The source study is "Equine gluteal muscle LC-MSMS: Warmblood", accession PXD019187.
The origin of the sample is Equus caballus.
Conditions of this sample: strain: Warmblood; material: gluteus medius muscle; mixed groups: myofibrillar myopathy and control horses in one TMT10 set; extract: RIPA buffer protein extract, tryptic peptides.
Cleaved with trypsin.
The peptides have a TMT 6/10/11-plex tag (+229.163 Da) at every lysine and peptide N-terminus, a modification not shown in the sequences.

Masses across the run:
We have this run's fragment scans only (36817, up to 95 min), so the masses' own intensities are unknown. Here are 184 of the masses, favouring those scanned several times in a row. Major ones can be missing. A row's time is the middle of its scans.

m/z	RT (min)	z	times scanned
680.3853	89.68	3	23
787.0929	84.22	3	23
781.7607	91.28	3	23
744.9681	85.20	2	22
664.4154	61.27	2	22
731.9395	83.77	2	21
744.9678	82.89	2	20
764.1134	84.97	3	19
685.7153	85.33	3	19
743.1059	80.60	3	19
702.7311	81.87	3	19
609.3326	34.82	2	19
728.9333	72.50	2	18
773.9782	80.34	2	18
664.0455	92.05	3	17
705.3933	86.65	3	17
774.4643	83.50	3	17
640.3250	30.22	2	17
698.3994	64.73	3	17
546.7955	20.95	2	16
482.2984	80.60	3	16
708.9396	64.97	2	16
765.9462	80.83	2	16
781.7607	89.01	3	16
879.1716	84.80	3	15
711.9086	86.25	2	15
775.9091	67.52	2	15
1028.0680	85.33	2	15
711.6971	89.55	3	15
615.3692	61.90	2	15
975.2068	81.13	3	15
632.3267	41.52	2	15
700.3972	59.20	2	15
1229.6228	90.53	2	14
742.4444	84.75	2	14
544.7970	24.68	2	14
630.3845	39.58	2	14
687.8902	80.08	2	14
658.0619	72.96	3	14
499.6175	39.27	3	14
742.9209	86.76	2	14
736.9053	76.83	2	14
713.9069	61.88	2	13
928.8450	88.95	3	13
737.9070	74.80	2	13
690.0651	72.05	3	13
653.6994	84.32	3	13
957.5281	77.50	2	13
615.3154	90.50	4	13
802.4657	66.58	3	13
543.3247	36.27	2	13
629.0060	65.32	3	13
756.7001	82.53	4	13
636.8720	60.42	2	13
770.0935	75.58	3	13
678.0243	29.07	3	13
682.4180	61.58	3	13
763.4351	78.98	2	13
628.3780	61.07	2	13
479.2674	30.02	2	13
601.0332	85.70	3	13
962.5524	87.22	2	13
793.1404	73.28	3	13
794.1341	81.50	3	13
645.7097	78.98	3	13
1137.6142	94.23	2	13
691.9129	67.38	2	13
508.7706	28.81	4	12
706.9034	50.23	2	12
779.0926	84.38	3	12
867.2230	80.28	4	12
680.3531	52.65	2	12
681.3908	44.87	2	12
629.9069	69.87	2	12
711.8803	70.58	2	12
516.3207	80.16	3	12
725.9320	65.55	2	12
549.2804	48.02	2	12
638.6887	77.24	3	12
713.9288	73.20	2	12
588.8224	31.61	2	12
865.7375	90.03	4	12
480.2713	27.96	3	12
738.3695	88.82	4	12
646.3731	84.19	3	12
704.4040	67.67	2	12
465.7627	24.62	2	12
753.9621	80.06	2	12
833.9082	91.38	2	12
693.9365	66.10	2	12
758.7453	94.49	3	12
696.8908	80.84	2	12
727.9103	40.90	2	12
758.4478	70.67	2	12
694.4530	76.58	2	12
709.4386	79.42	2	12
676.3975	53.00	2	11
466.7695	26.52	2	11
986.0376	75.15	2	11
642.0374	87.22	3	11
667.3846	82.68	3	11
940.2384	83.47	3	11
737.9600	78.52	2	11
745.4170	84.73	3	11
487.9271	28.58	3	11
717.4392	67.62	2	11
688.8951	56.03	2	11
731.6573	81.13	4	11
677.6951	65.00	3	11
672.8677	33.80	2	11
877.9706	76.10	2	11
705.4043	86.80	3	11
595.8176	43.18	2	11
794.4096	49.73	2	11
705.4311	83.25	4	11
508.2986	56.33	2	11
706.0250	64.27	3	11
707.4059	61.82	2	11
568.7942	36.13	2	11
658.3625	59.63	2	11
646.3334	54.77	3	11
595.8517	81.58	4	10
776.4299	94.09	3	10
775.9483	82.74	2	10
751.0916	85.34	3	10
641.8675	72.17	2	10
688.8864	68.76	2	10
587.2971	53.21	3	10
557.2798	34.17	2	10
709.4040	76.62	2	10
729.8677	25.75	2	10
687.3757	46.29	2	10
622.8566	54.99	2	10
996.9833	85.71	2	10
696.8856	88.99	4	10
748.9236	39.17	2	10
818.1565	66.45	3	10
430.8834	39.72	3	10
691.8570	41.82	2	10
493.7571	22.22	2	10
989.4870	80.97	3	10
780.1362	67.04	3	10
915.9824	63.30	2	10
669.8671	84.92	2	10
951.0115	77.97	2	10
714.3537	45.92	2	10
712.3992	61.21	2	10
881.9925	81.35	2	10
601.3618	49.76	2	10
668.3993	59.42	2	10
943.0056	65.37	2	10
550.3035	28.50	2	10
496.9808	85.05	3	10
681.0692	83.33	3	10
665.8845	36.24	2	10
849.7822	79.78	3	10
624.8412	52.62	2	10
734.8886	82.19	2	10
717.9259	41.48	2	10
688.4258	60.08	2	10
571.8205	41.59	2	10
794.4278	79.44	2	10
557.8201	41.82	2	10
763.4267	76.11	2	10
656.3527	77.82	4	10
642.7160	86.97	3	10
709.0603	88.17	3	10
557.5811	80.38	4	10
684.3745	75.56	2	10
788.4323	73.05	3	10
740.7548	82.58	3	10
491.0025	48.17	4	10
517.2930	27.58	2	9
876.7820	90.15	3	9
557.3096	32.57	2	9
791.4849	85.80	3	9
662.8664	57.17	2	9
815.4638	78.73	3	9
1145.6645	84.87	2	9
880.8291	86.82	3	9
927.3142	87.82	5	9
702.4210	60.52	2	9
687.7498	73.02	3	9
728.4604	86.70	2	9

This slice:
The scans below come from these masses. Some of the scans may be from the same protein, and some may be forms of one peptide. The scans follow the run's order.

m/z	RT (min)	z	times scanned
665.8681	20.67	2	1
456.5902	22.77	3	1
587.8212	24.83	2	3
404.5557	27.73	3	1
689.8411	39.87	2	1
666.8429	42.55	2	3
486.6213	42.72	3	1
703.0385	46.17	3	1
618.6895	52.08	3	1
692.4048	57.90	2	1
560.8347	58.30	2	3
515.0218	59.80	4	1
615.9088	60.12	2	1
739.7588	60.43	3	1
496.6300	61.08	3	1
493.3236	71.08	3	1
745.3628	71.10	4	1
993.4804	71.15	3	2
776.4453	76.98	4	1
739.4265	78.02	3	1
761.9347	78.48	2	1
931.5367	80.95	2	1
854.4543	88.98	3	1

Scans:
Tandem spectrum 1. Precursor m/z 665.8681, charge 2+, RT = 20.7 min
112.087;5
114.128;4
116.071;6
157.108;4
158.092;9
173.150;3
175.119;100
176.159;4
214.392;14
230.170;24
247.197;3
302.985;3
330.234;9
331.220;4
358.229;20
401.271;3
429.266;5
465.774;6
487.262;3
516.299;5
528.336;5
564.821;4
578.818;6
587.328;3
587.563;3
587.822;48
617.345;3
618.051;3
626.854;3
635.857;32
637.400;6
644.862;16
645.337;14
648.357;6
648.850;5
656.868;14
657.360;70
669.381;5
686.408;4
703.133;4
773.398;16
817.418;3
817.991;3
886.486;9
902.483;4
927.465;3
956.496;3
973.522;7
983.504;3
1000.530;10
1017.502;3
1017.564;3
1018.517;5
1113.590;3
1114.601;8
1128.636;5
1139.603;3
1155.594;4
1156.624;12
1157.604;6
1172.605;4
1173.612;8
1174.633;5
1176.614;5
Annotated peaks:
y1 175.119
y2 331.220
y5 686.408
y7 902.483
y8 973.522
y8²⁺ 487.262
b1 358.229
b2 429.266
b3 516.299
b4 645.337
b5 773.398
b6 886.486
b7 1000.530
b8 1156.624
b8²⁺ 578.818
y1-H2O 157.108
y1-NH3 158.092
y5-NH3 669.381
y8-NH3 956.496
b7-NH3 983.504
b8-NH3 1139.603
a1 330.234
a2 401.271
a4 617.345
a8 1128.636
p-H2O²⁺ 656.868
p-NH3²⁺ 657.360
imm. R-NH3 112.087
tag ion 230.170
Candidates, best first:
  QASEQLNRR (prob. 99%)
From: Dystrophin (DMD, A0A9L0RJK9)

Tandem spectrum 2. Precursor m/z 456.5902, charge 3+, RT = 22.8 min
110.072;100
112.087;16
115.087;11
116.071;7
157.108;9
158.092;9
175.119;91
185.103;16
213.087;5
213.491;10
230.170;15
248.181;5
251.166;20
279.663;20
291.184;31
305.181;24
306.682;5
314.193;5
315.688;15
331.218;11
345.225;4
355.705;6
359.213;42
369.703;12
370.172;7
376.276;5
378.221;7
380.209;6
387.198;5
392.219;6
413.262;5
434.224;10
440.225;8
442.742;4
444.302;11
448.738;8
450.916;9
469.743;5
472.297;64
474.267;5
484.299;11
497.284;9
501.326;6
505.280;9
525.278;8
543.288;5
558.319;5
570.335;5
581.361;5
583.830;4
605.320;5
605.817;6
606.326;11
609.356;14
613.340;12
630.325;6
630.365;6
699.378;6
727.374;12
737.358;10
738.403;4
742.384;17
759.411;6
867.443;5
Annotated peaks:
y1 175.119
y2 331.218
y4 501.326
y4²⁺ 251.166
y5 630.365
y5²⁺ 315.688
y6 759.411
y6²⁺ 380.209
y7²⁺ 448.738
y8²⁺ 505.280
b1 359.213
b2 472.297
b3 609.356
b3²⁺ 305.181
b4 738.403
b4²⁺ 369.703
b5 867.443
b5²⁺ 434.224
b6²⁺ 469.743
y1-H2O 157.108
y1-NH3 158.092
y2-NH3 314.193
y3-NH3 413.262
y4-NH3 484.299
y5-NH3 613.340
y5-H2O²⁺ 306.682
y6-NH3 742.384
y7-NH3²⁺ 440.225
a2 444.302
a3 581.361
p-NH3³⁺ 450.916
imm. H 110.072
imm. R-NH3 112.087
tag ion 230.170
Candidates, best first:
  ELHEEAVRR (prob. 99%)
From: Dystrophin (DMD, A0A9L0RJK9)

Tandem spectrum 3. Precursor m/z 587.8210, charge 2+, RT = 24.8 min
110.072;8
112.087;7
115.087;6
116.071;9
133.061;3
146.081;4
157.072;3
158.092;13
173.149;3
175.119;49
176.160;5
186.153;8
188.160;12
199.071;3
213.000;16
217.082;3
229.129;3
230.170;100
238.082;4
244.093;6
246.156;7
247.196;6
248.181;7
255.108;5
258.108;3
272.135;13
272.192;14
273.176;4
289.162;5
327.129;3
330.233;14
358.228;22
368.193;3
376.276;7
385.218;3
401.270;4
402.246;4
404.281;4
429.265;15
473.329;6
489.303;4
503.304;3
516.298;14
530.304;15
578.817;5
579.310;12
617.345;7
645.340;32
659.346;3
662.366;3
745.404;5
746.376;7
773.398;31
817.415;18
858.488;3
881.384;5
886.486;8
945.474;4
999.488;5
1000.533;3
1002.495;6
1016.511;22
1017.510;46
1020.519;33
Relative to scan 1, the neutral mass is about 156.09 Da lighter. The peaks in common include that scan's b1, b2, b3, b4, b5, b6, b7 and y1. Moved by the same mass: that scan's y5 to 530.304 (y4 here), y7 to 746.376 (y6 here), y8 to 817.415 (y7 here).
Annotated peaks:
y1 175.119
y2 289.162
y3 402.246
y4 530.304
y5 659.346
y6 746.376
y7 817.415
b1 358.228
b2 429.265
b3 516.298
b4 645.340
b5 773.398
b6 886.486
b7 1000.533
y1-NH3 158.092
y2-NH3 272.135
y3-NH3 385.218
a1 330.233
a2 401.270
a4 617.345
a5 745.404
a6 858.488
p-H2O²⁺ 578.817
p-NH3²⁺ 579.310
internal-SE-H2O 199.071
internal-SE 217.082
internal-EQ 258.108
imm. R-NH3 112.087
tag ion 230.170
Candidates, best first:
  QASEQLNR (prob. 99%)
From: Dystrophin (DMD, A0A9L0RJK9)

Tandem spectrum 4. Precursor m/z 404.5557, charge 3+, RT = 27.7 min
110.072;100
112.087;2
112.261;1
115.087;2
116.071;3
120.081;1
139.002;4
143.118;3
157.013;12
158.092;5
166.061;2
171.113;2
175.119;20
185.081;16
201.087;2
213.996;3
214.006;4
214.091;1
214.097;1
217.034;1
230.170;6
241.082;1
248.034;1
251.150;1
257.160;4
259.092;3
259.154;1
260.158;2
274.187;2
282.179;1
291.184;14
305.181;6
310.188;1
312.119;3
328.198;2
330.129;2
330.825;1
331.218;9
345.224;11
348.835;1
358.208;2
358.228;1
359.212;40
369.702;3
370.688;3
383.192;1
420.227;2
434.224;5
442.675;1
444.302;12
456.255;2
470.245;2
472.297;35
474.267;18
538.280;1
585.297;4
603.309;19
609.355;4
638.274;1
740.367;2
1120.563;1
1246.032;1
Compared with scan 2, the neutral mass is about 156.10 Da lighter. Recurring here: that scan's b1, b2, b3, b3²⁺, b4²⁺, b5²⁺ and y1. Moved by the same mass, divided by the ion's charge: that scan's y4 to 345.224 (y3 here), y5 to 474.267 (y4 here), y6 to 603.309 (y5 here), y7²⁺ to 370.688 (y6²⁺ here).
Annotated peaks:
y1 175.119
y2 274.187
y3 345.224
y4 474.267
y5 603.309
y6 740.367
y6²⁺ 370.688
b1 359.212
b2 472.297
b3 609.355
b3²⁺ 305.181
b4²⁺ 369.702
b5²⁺ 434.224
y1-NH3 158.092
y2-NH3 257.160
y3-NH3 328.198
y4-H2O 456.255
y5-H2O 585.297
a1 331.218
a2 444.302
internal-AV-CO 143.118
internal-AV 171.113
internal-EA 201.087
internal-EE-H2O 241.082
internal-LH 251.150
internal-EE 259.092
internal-EEA-H2O 312.119
internal-EEA 330.129
imm. H 110.072
imm. R-NH3 112.087
tag ion 230.170
Candidates, best first:
  ELHEEAVR (prob. 99%)
From: Dystrophin (DMD, A0A9L0RJK9)

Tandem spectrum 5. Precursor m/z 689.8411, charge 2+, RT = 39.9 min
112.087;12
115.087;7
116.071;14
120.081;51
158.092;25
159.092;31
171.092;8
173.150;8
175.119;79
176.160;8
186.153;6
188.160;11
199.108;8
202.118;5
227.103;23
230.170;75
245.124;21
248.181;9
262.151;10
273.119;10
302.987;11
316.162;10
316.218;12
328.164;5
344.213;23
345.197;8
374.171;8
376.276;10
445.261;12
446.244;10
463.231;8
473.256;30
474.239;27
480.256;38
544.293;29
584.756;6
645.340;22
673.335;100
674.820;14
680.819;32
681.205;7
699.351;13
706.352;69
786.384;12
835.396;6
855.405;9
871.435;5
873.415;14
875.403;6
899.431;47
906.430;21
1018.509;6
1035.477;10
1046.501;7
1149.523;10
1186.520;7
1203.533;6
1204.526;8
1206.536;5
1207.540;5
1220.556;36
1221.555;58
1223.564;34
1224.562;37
Annotated peaks:
y1 175.119
y2 262.151
y4 480.256
y6 706.352
y7 835.396
y8 906.430
y9 1035.477
b1 344.213
b2 473.256
b3 544.293
b4 673.335
b6 899.431
b7 1046.501
y1-NH3 158.092
y2-NH3 245.124
y3-NH3 316.162
y4-NH3 463.231
a1 316.218
a2 445.261
a4 645.340
a6 871.435
a7 1018.509
internal-EP-CO 199.108
internal-EP 227.103
internal-PEF 374.171
imm. R-NH3 112.087
imm. F 120.081
tag ion 230.170
Candidates, best first:
  NEAEPEFASR (prob. 99%)
From: Dystrophin (DMD, A0A9L0RJK9)

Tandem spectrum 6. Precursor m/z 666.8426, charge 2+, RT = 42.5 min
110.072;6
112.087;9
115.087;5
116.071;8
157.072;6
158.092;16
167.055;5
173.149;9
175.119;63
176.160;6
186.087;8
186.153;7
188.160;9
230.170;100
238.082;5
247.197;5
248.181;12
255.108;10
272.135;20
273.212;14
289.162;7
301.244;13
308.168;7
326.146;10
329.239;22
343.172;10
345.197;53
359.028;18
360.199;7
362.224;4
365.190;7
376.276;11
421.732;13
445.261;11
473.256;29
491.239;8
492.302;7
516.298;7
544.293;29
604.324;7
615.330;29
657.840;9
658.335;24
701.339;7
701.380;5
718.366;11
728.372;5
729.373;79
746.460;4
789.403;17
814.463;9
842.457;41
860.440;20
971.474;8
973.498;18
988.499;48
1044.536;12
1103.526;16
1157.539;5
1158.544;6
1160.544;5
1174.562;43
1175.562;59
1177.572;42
Annotated peaks:
y1 175.119
y2 289.162
y3 360.199
y4 491.239
y5 604.324
y6 718.366
y7 789.403
y8 860.440
y9 988.499
b1 345.197
b2 473.256
b3 544.293
b4 615.330
b5 729.373
b6 842.457
b7 973.498
b8 1044.536
y1-NH3 158.092
y2-NH3 272.135
y3-NH3 343.172
y6-NH3 701.339
y9-NH3 971.474
a2 445.261
a3 516.298
a5 701.380
a6 814.463
p-H2O²⁺ 657.840
p-NH3²⁺ 658.335
internal-AN 186.087
imm. R-NH3 112.087
tag ion 230.170
Candidates, best first:
  DQAANLMANR (prob. 99%)
From: Dystrophin (DMD, A0A9L0RJK9)

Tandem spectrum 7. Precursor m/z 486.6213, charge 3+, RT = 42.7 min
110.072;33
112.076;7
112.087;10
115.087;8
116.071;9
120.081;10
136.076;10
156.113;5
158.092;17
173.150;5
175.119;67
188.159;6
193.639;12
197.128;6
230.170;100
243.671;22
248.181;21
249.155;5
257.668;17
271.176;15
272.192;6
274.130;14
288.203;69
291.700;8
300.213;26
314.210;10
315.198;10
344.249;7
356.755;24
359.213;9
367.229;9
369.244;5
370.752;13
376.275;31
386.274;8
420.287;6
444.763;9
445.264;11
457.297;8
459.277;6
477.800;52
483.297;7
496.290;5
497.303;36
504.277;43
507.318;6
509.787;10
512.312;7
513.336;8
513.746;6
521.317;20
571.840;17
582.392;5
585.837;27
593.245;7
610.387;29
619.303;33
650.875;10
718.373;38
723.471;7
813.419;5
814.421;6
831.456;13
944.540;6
Annotated peaks:
y1 175.119
y2 288.203
y4 504.277
y5 619.303
y6 718.373
y7 831.456
y8 944.540
b1 386.274
b1²⁺ 193.639
b2²⁺ 257.668
b3²⁺ 314.210
b4²⁺ 370.752
b5²⁺ 420.287
b6²⁺ 477.800
b7²⁺ 521.317
b8²⁺ 585.837
y1-NH3 158.092
y2-NH3 271.176
b2-NH3 497.303
b2-NH3²⁺ 249.155
b3-NH3 610.387
b4-NH3 723.471
b7-H2O²⁺ 512.312
imm. R-NH3 112.087
tag ion 230.170
Candidates, best first:
  RQIIVDSEIR (prob. 99%)
From: Dystrophin (DMD, A0A9L0RJK9)

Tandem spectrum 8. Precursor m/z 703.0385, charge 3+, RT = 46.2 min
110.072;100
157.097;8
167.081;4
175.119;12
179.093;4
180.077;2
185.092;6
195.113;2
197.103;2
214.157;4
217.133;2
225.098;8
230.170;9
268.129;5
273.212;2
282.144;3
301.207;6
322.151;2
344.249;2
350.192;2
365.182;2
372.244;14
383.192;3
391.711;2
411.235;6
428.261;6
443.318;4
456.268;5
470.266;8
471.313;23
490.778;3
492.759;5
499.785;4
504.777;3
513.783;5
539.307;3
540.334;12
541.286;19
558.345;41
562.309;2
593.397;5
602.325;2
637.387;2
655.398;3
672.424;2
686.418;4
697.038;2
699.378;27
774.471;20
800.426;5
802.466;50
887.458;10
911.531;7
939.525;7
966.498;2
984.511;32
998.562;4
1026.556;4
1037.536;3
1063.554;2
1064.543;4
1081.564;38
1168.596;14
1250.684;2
Annotated peaks:
y1 175.119
y4 428.261
y6 602.325
y7 699.378
y7²⁺ 350.192
y8 800.426
y9 887.458
y10 984.511
y10²⁺ 492.759
y11 1081.564
y11²⁺ 541.286
y12 1168.596
b1 301.207
b2 372.244
b3 471.313
b4 558.345
b5 655.398
b6 802.466
b7 939.525
b7²⁺ 470.266
b8 1026.556
b8²⁺ 513.783
b9²⁺ 562.309
y4-NH3 411.235
y8-H2O²⁺ 391.711
y10-H2O 966.498
y11-H2O 1063.554
y11-NH3 1064.543
b4-H2O 540.334
b5-H2O 637.387
b8-H2O²⁺ 504.777
a1 273.212
a2 344.249
a3 443.318
a6 774.471
a7 911.531
a8 998.562
p-H2O³⁺ 697.038
internal-GV 157.097
internal-SP-H2O 167.081
internal-SP 185.092
internal-PP 195.113
internal-HS-CO 197.103
internal-HS 225.098
internal-SPP 282.144
internal-HSP 322.151
internal-PPST 383.192
imm. H 110.072
tag ion 230.170
Candidates, best first:
  AAVSPFHSPPSTPSSPGVR (prob. 99%)
From: RCSD domain containing 1 (RCSD1, A0A9L0S1M4)

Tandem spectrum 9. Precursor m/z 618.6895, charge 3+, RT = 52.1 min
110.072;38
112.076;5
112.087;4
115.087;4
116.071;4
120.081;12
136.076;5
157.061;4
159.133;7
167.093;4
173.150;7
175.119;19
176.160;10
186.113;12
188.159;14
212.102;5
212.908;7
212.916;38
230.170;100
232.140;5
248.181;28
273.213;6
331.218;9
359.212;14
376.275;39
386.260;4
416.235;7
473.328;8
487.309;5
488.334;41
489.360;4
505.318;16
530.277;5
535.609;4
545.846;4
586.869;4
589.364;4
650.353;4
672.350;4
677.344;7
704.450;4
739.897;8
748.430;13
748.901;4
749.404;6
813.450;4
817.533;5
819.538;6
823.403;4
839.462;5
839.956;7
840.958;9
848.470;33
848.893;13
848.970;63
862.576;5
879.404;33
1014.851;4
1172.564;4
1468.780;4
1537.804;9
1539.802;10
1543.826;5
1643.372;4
Annotated peaks:
y1 376.275
y2 505.318
y3 862.576
y4²⁺ 488.334
y5²⁺ 545.846
y6²⁺ 589.364
y9²⁺ 748.430
b1 359.212
b2 416.235
b3 530.277
b4 677.344
b6 879.404
b9²⁺ 739.897
y2-H2O 487.309
a1 331.218
imm. F 120.081
tag ion 230.170
Candidates, best first:
  EGNFSDLKEK (prob. 99%)
From: Dystrophin (DMD, A0A9L0RJK9)

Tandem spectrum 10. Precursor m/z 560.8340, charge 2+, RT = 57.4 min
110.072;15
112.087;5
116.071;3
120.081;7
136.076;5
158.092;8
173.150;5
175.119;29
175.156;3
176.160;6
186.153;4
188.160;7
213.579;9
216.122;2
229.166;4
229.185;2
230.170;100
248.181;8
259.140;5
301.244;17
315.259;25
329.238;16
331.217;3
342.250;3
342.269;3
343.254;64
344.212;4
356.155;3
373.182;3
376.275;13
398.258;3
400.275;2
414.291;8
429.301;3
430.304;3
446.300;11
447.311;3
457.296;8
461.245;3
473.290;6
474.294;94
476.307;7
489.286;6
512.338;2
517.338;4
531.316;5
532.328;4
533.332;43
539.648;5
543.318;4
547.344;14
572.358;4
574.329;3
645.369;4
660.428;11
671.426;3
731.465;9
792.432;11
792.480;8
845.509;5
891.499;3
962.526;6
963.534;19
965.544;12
Annotated peaks:
y1 175.119
y4 461.245
y5 574.329
y6 645.369
y7 792.432
b1 329.238
b2 476.307
b3 547.344
b4 660.428
b5 731.465
b6 845.509
y1-NH3 158.092
y2-NH3 259.140
y3-NH3 373.182
a1 301.244
imm. R-NH3 112.087
imm. F 120.081
tag ion 230.170
Candidates, best first:
  VFALANTR (prob. 99%)
From: Leiomodin-1 (LMOD1, A0A9L0RRR6)

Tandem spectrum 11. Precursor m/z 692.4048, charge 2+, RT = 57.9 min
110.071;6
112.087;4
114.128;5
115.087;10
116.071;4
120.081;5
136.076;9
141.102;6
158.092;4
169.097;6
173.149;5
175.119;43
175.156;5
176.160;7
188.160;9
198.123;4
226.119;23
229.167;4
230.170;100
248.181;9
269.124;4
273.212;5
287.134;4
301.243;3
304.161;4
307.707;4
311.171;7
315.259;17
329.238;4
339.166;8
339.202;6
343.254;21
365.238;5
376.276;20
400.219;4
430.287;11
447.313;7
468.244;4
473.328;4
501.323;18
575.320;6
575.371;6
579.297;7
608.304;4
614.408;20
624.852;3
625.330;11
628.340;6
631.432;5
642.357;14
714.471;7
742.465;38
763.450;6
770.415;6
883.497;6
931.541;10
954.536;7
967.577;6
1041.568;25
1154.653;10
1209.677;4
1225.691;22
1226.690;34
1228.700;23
Annotated peaks:
y1 175.119
y2 304.161
y5 642.357
y6 770.415
y7 883.497
y8 954.536
y9 1041.568
b1 343.254
b2 430.287
b3 501.323
b4 614.408
b5 742.465
b7 967.577
y1-NH3 158.092
y2-NH3 287.134
y3-NH3 400.219
y5-NH3 625.330
a1 315.259
a3 473.328
a5 714.471
internal-LQP 339.202
internal-PQIE 468.244
imm. R-NH3 112.087
tag ion 230.170
Candidates, best first:
  LSALQPQIER (prob. 99%)
From: Dystrophin (DMD, A0A9L0RJK9)

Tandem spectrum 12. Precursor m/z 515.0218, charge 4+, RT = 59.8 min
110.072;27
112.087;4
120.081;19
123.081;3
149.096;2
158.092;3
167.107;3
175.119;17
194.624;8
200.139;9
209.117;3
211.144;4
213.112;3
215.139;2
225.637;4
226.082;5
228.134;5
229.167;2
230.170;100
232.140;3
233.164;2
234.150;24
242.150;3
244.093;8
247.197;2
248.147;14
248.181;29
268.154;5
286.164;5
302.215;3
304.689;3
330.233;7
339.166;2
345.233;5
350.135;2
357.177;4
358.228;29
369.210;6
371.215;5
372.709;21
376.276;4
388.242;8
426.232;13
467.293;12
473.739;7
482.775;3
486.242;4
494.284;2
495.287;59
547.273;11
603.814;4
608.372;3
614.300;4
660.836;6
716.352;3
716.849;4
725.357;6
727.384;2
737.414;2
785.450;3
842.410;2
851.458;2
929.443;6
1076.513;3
Annotated peaks:
y1 175.119
y3 388.242
y3²⁺ 194.624
y6²⁺ 372.709
y8²⁺ 473.739
y9²⁺ 547.273
y10²⁺ 603.814
y11²⁺ 660.836
y12²⁺ 725.357
b1 358.228
b2 495.287
b2²⁺ 248.147
b3 608.372
b3²⁺ 304.689
b4 737.414
b4²⁺ 369.210
b5 851.458
b5²⁺ 426.232
b6²⁺ 482.775
y1-NH3 158.092
y3-NH3 371.215
y4-NH3 486.242
y5-NH3 614.300
y6-NH3 727.384
y7-NH3 842.410
y8-NH3 929.443
y9-NH3 1076.513
y12-H2O²⁺ 716.352
y12-NH3²⁺ 716.849
a1 330.233
a2 467.293
internal-NL-CO 200.139
internal-EN-H2O 226.082
internal-NL 228.134
internal-LQ 242.150
internal-EN 244.093
internal-IEN-H2O 339.166
internal-FSD 350.135
internal-IEN 357.177
imm. H 110.072
imm. R-NH3 112.087
imm. F 120.081
tag ion 230.170
Candidates, best first:
  QHIENLFSDLQDGRR (prob. 99%)
From: Dystrophin (DMD, A0A9L0RJK9)

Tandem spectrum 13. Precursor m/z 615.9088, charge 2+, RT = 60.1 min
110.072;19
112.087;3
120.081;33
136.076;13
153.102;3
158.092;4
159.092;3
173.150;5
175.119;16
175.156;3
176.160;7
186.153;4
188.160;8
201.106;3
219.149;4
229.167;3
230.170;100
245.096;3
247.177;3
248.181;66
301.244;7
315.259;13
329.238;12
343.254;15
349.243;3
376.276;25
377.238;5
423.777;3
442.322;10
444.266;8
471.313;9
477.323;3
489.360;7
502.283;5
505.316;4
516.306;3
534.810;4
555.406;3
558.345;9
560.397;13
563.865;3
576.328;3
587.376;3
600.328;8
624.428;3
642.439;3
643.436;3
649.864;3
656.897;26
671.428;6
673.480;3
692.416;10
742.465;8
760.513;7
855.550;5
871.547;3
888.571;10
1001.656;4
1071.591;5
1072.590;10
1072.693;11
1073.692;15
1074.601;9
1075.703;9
Annotated peaks:
y1 376.276
y2 489.360
y3 560.397
y4 673.480
y5 760.513
y6 888.571
b1 343.254
b2 471.313
b3 558.345
b4 671.428
b5 742.465
b6 855.550
y6-NH3 871.547
a1 315.259
a4 643.436
tag ion 230.170
Candidates, best first:
  IQSIALK (prob. 99%)
From: Dystrophin (DMD, A0A9L0RJK9)

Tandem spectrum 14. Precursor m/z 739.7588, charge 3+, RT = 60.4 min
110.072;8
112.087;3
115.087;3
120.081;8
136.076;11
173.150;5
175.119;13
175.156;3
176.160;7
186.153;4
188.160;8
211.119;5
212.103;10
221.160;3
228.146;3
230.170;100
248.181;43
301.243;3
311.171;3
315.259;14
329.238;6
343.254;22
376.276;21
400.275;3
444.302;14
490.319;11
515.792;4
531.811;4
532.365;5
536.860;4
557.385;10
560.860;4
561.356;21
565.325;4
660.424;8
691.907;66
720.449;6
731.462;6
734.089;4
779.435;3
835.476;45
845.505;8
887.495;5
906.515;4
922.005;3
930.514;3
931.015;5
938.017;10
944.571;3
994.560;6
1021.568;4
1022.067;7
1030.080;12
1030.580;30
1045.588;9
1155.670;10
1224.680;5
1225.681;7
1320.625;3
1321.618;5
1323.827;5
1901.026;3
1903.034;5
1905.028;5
Annotated peaks:
y1 376.276
y2 490.319
y3 561.356
y4 660.424
y5 731.462
y6 845.505
y7 944.571
y9 1155.670
y11²⁺ 691.907
y14²⁺ 887.495
y15²⁺ 938.017
b1 343.254
b2 444.302
b3 557.385
b4 720.449
b5 835.476
b6 906.515
b7²⁺ 531.811
b12²⁺ 779.435
b7-NH3 1045.588
a1 315.259
p-NH3³⁺ 734.089
internal-PN 212.103
internal-AR 228.146
internal-PNV 311.171
imm. R-NH3 112.087
imm. Y 136.076
tag ion 230.170
Candidates, best first:
  LTIYDARPNVNAVANK (prob. 99%)
From: Myotubularin (MTM1, F6V954)

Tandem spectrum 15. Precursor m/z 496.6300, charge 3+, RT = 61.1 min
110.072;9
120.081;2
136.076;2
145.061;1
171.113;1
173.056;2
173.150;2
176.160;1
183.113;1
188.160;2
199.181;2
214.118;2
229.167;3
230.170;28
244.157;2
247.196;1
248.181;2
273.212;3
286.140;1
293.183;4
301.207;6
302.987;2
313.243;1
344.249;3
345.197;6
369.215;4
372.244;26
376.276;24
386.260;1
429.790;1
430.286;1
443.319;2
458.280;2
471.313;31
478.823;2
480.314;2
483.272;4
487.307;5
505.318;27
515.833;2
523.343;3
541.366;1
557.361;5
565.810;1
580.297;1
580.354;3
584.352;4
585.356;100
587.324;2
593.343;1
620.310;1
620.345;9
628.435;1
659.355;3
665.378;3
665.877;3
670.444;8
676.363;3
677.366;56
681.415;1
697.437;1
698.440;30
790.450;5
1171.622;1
Annotated peaks:
y1 376.276
y2 505.318
y3 620.345
y4 677.366
y5 790.450
b1 301.207
b2 372.244
b3 471.313
b4 585.356
b5 698.440
y2-H2O 487.307
y2-H2O²⁺ 244.157
y4-H2O 659.355
b5-NH3 681.415
a1 273.212
a2 344.249
a3 443.319
a4 557.361
a5 670.444
internal-GD-CO 145.061
internal-AV 171.113
internal-GD 173.056
internal-VN 214.118
internal-LGD 286.140
tag ion 230.170
Candidates, best first:
  AAVNLLGDEK (prob. 99%)
From: Receptor expression-enhancing protein (REEP5, A0A9L0RD83)

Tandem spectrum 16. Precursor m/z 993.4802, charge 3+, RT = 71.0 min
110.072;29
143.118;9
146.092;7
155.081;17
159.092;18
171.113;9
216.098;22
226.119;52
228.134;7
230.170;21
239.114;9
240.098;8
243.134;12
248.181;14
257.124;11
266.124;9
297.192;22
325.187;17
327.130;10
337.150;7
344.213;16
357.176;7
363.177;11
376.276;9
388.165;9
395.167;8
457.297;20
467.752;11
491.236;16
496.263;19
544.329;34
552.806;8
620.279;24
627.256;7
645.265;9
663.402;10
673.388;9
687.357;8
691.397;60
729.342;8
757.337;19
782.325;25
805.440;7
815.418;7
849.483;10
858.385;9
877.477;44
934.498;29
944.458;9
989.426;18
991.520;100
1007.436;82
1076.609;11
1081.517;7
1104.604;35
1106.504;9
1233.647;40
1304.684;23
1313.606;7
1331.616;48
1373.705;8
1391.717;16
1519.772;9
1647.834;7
Annotated peaks:
y3 388.165
y5 645.265
y6 782.325
y8 1007.436
y9 1106.504
y12 1331.616
b1 344.213
b2 457.297
b3 544.329
b4 691.397
b5 877.477
b6 934.498
b7 991.520
b8 1104.604
b9 1233.647
b10 1304.684
b11 1391.717
b12 1519.772
b13 1647.834
y5-H2O 627.256
y8-H2O 989.426
y12-H2O 1313.606
b4-H2O 673.388
b11-H2O 1373.705
a4 663.402
a5 849.483
a8 1076.609
internal-GL-CO 143.118
internal-PG 155.081
internal-GL 171.113
internal-SQ 216.098
internal-QP 226.119
internal-GGL 228.134
internal-HT 239.114
internal-LE 243.134
internal-QQ 257.124
internal-QH 266.124
internal-VPQ 325.187
internal-GGLE 357.176
internal-PQH 363.177
internal-HQE 395.167
internal-PQHQ 491.236
internal-PQHQE 620.279
internal-PQHQEH 757.337
imm. H 110.072
imm. W 159.092
tag ion 230.170
Candidates, best first:
  NLSFWGGLEASQQPGAVPQHQEHTM (prob. 99%)
From: Voltage-dependent L-type calcium channel subunit beta-1 (CACNB1, A0A9L0RDJ8)

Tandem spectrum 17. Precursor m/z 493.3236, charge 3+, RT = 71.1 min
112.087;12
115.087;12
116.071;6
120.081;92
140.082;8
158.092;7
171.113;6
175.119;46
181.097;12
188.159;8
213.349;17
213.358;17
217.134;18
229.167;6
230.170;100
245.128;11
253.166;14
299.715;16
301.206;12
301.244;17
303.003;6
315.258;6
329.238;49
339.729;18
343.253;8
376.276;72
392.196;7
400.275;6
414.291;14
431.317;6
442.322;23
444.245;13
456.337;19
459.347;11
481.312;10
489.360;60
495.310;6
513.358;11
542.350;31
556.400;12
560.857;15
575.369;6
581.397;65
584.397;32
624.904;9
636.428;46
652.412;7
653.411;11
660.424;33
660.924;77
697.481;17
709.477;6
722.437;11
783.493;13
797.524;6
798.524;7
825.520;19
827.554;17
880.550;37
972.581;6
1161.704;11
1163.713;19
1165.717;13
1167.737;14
Annotated peaks:
y1 376.276
y2 489.360
y3 636.428
y4 783.493
y5 880.550
y7²⁺ 575.369
b1 329.238
b2 442.322
b3²⁺ 299.715
b6²⁺ 495.310
b3-NH3 581.397
b4-NH3²⁺ 339.729
b5-NH3 825.520
b6-NH3 972.581
a1 301.244
internal-PF-CO 217.134
internal-PF 245.128
internal-PFF 392.196
imm. R-NH3 112.087
imm. F 120.081
tag ion 230.170
Candidates, best first:
  VIRPFFLK (prob. 99%)
From: Receptor expression-enhancing protein (REEP5, A0A9L0RD83)

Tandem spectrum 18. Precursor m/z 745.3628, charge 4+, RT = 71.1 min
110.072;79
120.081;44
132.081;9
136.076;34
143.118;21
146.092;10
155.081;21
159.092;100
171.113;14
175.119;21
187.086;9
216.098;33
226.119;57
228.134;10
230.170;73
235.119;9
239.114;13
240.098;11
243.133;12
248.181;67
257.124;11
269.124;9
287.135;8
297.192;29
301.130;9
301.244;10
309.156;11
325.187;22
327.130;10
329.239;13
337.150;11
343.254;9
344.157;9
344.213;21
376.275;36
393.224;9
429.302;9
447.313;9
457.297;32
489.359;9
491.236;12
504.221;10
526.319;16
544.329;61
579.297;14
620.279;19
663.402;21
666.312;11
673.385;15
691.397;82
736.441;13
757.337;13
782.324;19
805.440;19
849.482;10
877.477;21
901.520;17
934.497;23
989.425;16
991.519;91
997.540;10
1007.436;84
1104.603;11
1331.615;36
The same neutral mass as scan 16, in a different charge state and at about the same time. Recurring here: that scan's b4, b5, b6, b7, b8, y6, y8 and y12.
Annotated peaks:
y6 782.324
y8 1007.436
y8²⁺ 504.221
y12 1331.615
y12²⁺ 666.312
b1 344.213
b2 457.297
b3 544.329
b4 691.397
b5 877.477
b6 934.497
b7 991.519
b8 1104.603
y8-H2O 989.425
b3-H2O 526.319
b4-H2O 673.385
a2 429.302
a4 663.402
a5 849.482
internal-GL-CO 143.118
internal-PG 155.081
internal-GL 171.113
internal-SQ 216.098
internal-QP 226.119
internal-GGL 228.134
internal-HT 239.114
internal-LE 243.133
internal-QQ 257.124
internal-ASQ-H2O 269.124
internal-ASQ 287.135
internal-WGG 301.130
internal-VPQ 325.187
internal-SQQ 344.157
internal-PQHQ 491.236
internal-PQHQE 620.279
internal-PQHQEH 757.337
imm. H 110.072
imm. F 120.081
imm. W 159.092
tag ion 230.170
Candidates, best first:
  NLSFWGGLEASQQPGAVPQHQEHTM (prob. 90%)
From: Voltage-dependent L-type calcium channel subunit beta-1 (CACNB1, A0A9L0RDJ8)

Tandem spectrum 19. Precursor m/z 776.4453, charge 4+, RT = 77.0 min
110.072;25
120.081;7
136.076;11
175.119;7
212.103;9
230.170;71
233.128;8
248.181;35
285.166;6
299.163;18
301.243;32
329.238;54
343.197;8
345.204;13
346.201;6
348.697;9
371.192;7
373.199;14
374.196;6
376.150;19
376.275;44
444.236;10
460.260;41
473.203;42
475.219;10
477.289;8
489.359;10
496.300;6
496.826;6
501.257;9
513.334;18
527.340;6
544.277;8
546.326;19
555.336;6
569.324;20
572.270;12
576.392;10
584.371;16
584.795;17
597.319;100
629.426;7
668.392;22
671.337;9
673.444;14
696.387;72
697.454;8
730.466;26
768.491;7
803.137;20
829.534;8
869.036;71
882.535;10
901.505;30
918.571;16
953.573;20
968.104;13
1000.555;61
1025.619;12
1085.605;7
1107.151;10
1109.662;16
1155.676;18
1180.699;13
Annotated peaks:
y1 376.275
y2 489.359
y3 576.392
y4 673.444
y5 730.466
y6 829.534
y14²⁺ 869.036
y15²⁺ 918.571
y16²⁺ 968.104
y17²⁺ 1025.619
y18²⁺ 1107.151
y19²⁺ 1155.676
y20³⁺ 803.137
b2 460.260
b3 597.319
b3²⁺ 299.163
b4 696.387
b4²⁺ 348.697
b8²⁺ 584.795
a3 569.324
a4 668.392
internal-PYD 376.150
internal-PPYD 473.203
internal-PYDV 475.219
internal-PPYDV 572.270
internal-PPYDVV 671.337
imm. H 110.072
imm. Y 136.076
tag ion 230.170
Candidates, best first:
  TEHVPPYDVVPSMRPIILVGPSLK (prob. 99%)
From: Voltage-dependent L-type calcium channel subunit beta-1 (CACNB1, A0A9L0RDJ8)

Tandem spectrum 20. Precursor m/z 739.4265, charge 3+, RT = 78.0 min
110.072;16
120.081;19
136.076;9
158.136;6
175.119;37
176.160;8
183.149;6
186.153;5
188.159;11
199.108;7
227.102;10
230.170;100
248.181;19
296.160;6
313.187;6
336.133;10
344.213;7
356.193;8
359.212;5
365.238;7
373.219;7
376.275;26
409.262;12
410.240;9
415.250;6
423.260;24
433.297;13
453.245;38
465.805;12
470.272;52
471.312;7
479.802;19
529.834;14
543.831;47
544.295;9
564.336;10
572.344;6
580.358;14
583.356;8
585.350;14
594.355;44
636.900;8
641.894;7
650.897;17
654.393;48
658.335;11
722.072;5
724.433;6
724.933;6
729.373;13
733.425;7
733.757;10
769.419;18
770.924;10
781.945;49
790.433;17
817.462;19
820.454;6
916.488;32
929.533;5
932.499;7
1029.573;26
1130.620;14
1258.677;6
Annotated peaks:
y1 175.119
y3 373.219
y4 470.272
y5 583.356
y6 654.393
y7 769.419
y8 916.488
y9 1029.573
y10 1130.620
y11 1258.677
y14²⁺ 929.533
b1 359.212
b3²⁺ 423.260
b4²⁺ 479.802
b5²⁺ 543.831
b6²⁺ 594.355
b7²⁺ 650.897
b8²⁺ 724.433
b9²⁺ 781.945
b10²⁺ 817.462
y3-NH3 356.193
y4-NH3 453.245
b6-H2O²⁺ 585.350
b7-H2O²⁺ 641.894
p-H2O³⁺ 733.425
p-NH3³⁺ 733.757
internal-PT 199.108
internal-PPT 296.160
imm. F 120.081
tag ion 230.170
b8²⁺ iso1 724.933
Candidates, best first:
  EKELQTIFDALPPTR (prob. 99%)
From: Dystrophin (DMD, A0A9L0RJK9)

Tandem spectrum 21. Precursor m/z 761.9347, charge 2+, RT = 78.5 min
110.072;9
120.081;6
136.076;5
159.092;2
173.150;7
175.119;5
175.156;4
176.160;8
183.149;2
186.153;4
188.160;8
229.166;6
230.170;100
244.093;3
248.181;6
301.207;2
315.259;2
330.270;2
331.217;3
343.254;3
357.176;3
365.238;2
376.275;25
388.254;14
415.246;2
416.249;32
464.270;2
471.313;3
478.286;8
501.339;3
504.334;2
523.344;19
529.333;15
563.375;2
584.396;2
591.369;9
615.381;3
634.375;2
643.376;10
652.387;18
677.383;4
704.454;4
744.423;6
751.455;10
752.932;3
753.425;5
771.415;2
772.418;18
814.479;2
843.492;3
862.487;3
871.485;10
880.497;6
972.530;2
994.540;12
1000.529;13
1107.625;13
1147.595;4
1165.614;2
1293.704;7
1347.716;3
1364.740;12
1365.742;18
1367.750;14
Annotated peaks:
y1 376.275
y2 523.344
y3 652.387
y4 751.455
y5 880.497
y6 994.540
y7 1107.625
b1 416.249
b2 529.333
b3 643.376
b4 772.418
b5 871.485
b6 1000.529
b7 1147.595
y3-H2O 634.375
y5-H2O 862.487
a1 388.254
a2 501.339
a3 615.381
a4 744.423
a5 843.492
a6 972.530
p-H2O²⁺ 752.932
p-NH3²⁺ 753.425
internal-NE 244.093
internal-LNE 357.176
imm. F 120.081
imm. W 159.092
tag ion 230.170
Candidates, best first:
  WLNEVEFK (prob. 99%)
From: Dystrophin (DMD, A0A9L0RJK9)

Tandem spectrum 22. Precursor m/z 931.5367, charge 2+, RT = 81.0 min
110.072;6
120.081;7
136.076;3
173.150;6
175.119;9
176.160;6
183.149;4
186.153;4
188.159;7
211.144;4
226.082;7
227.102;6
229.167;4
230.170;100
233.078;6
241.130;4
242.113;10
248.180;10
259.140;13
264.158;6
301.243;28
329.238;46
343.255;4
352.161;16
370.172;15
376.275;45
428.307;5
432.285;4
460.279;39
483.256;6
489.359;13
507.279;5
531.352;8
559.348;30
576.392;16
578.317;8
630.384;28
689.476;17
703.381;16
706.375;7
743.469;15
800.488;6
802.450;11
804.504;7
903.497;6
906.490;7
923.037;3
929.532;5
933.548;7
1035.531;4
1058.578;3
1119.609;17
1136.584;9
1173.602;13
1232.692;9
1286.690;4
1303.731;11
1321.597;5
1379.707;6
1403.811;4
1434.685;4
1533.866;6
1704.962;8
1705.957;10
Annotated peaks:
y1 376.275
y2 489.359
y3 576.392
y4 689.476
y5 804.504
y6 933.548
y8 1119.609
y9 1232.692
y10 1303.731
b1 329.238
b2 460.279
b3 559.348
b4 630.384
b5 743.469
b6 800.488
b7 929.532
b8 1058.578
b9 1173.602
b10 1286.690
a1 301.243
a2 432.285
a3 531.352
tag ion 230.170
Candidates, best first:
  VMVALGEEDLSIK (prob. 99%)
From: Protein-serine/threonine kinase (PDK2, F6T5I6)

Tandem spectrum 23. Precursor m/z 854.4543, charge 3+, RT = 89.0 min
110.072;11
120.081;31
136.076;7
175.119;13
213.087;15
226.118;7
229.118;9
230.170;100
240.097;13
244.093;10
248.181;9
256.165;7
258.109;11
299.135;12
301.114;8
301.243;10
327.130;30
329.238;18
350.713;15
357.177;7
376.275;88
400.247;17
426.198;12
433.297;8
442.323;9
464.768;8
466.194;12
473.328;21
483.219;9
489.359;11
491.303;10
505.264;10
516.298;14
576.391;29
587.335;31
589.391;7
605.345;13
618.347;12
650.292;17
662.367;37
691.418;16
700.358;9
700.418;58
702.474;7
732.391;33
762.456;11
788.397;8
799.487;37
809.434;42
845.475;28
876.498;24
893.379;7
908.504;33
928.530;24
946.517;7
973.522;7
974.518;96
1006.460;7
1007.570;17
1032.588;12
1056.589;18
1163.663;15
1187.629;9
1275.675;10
Annotated peaks:
y1 376.275
y2 489.359
y3 576.391
y4 691.418
y5 762.456
y6 876.498
y8 1032.588
y10 1275.675
b3 516.298
b4 587.335
b5 700.418
b6 799.487
b7 928.530
b8 1056.589
b9 1187.629
internal-NEG 301.114
internal-VEQ 357.177
tag ion 230.170
Candidates, best first:
  SAQALVEQMVNEGVNADSIK (prob. 99%)
From: Dystrophin (DMD, A0A9L0RJK9)
Further peaks fit a co-eluting peptide: GMSLNLEPDNVGVVVFGNDK, charge 3, m/z 854.79; its peaks: y2 491.303, b3 505.264, y3 605.345, b4 618.347, y4 662.367, b5 732.391, y5 809.434, b6 845.475, y6 908.504, b7 974.518, y7 1007.570, y9 1163.663

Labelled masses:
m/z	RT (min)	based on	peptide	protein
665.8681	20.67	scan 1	QASEQLNRR	DMD
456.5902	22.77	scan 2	ELHEEAVRR	DMD
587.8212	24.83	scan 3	QASEQLNR	DMD
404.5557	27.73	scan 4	ELHEEAVR	DMD
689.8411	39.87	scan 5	NEAEPEFASR	DMD
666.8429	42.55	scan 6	DQAANLMANR	DMD
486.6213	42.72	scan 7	RQIIVDSEIR	DMD
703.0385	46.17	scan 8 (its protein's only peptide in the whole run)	AAVSPFHSPPSTPSSPGVR	RCSD1 (rests on one peptide)
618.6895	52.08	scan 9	EGNFSDLKEK	DMD
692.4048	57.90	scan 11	LSALQPQIER	DMD
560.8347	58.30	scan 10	VFALANTR	LMOD1
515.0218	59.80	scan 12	QHIENLFSDLQDGRR	DMD
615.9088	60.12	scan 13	IQSIALK	DMD
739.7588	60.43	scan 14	LTIYDARPNVNAVANK	MTM1
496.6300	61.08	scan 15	AAVNLLGDEK	REEP5
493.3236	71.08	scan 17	VIRPFFLK	REEP5
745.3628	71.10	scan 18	NLSFWGGLEASQQPGAVPQHQEHTM	CACNB1
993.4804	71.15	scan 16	NLSFWGGLEASQQPGAVPQHQEHTM	CACNB1
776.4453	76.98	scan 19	TEHVPPYDVVPSMRPIILVGPSLK	CACNB1
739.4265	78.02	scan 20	EKELQTIFDALPPTR	DMD
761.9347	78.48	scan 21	WLNEVEFK	DMD
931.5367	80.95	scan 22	VMVALGEEDLSIK	PDK2
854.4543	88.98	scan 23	SAQALVEQMVNEGVNADSIK	DMD

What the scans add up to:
- Scans 1, 2, 3, 4, 5, 6, 7, 9, 11, 12, 13, 20, 21 and 23: 14 peptides of Dystrophin (DMD, A0A9L0RJK9). These scans cover residues 35-49, 713-722, 754-763, 784-812, 881-890, 893-899, 1071-1085, 1259-1268, 1423-1430, 1495-1503 and 1878-1887 of its 3820 residues.
- Scans 15 and 17: 2 peptides of Receptor expression-enhancing protein (REEP5, A0A9L0RD83). These scans cover residues 140-147 and 177-186 of its 189 residues.
- Scans 16, 18 and 19: 2 peptides of Voltage-dependent L-type calcium channel subunit beta-1 (CACNB1, A0A9L0RDJ8). These scans cover residues 236-259 and 473-497 of its 497 residues.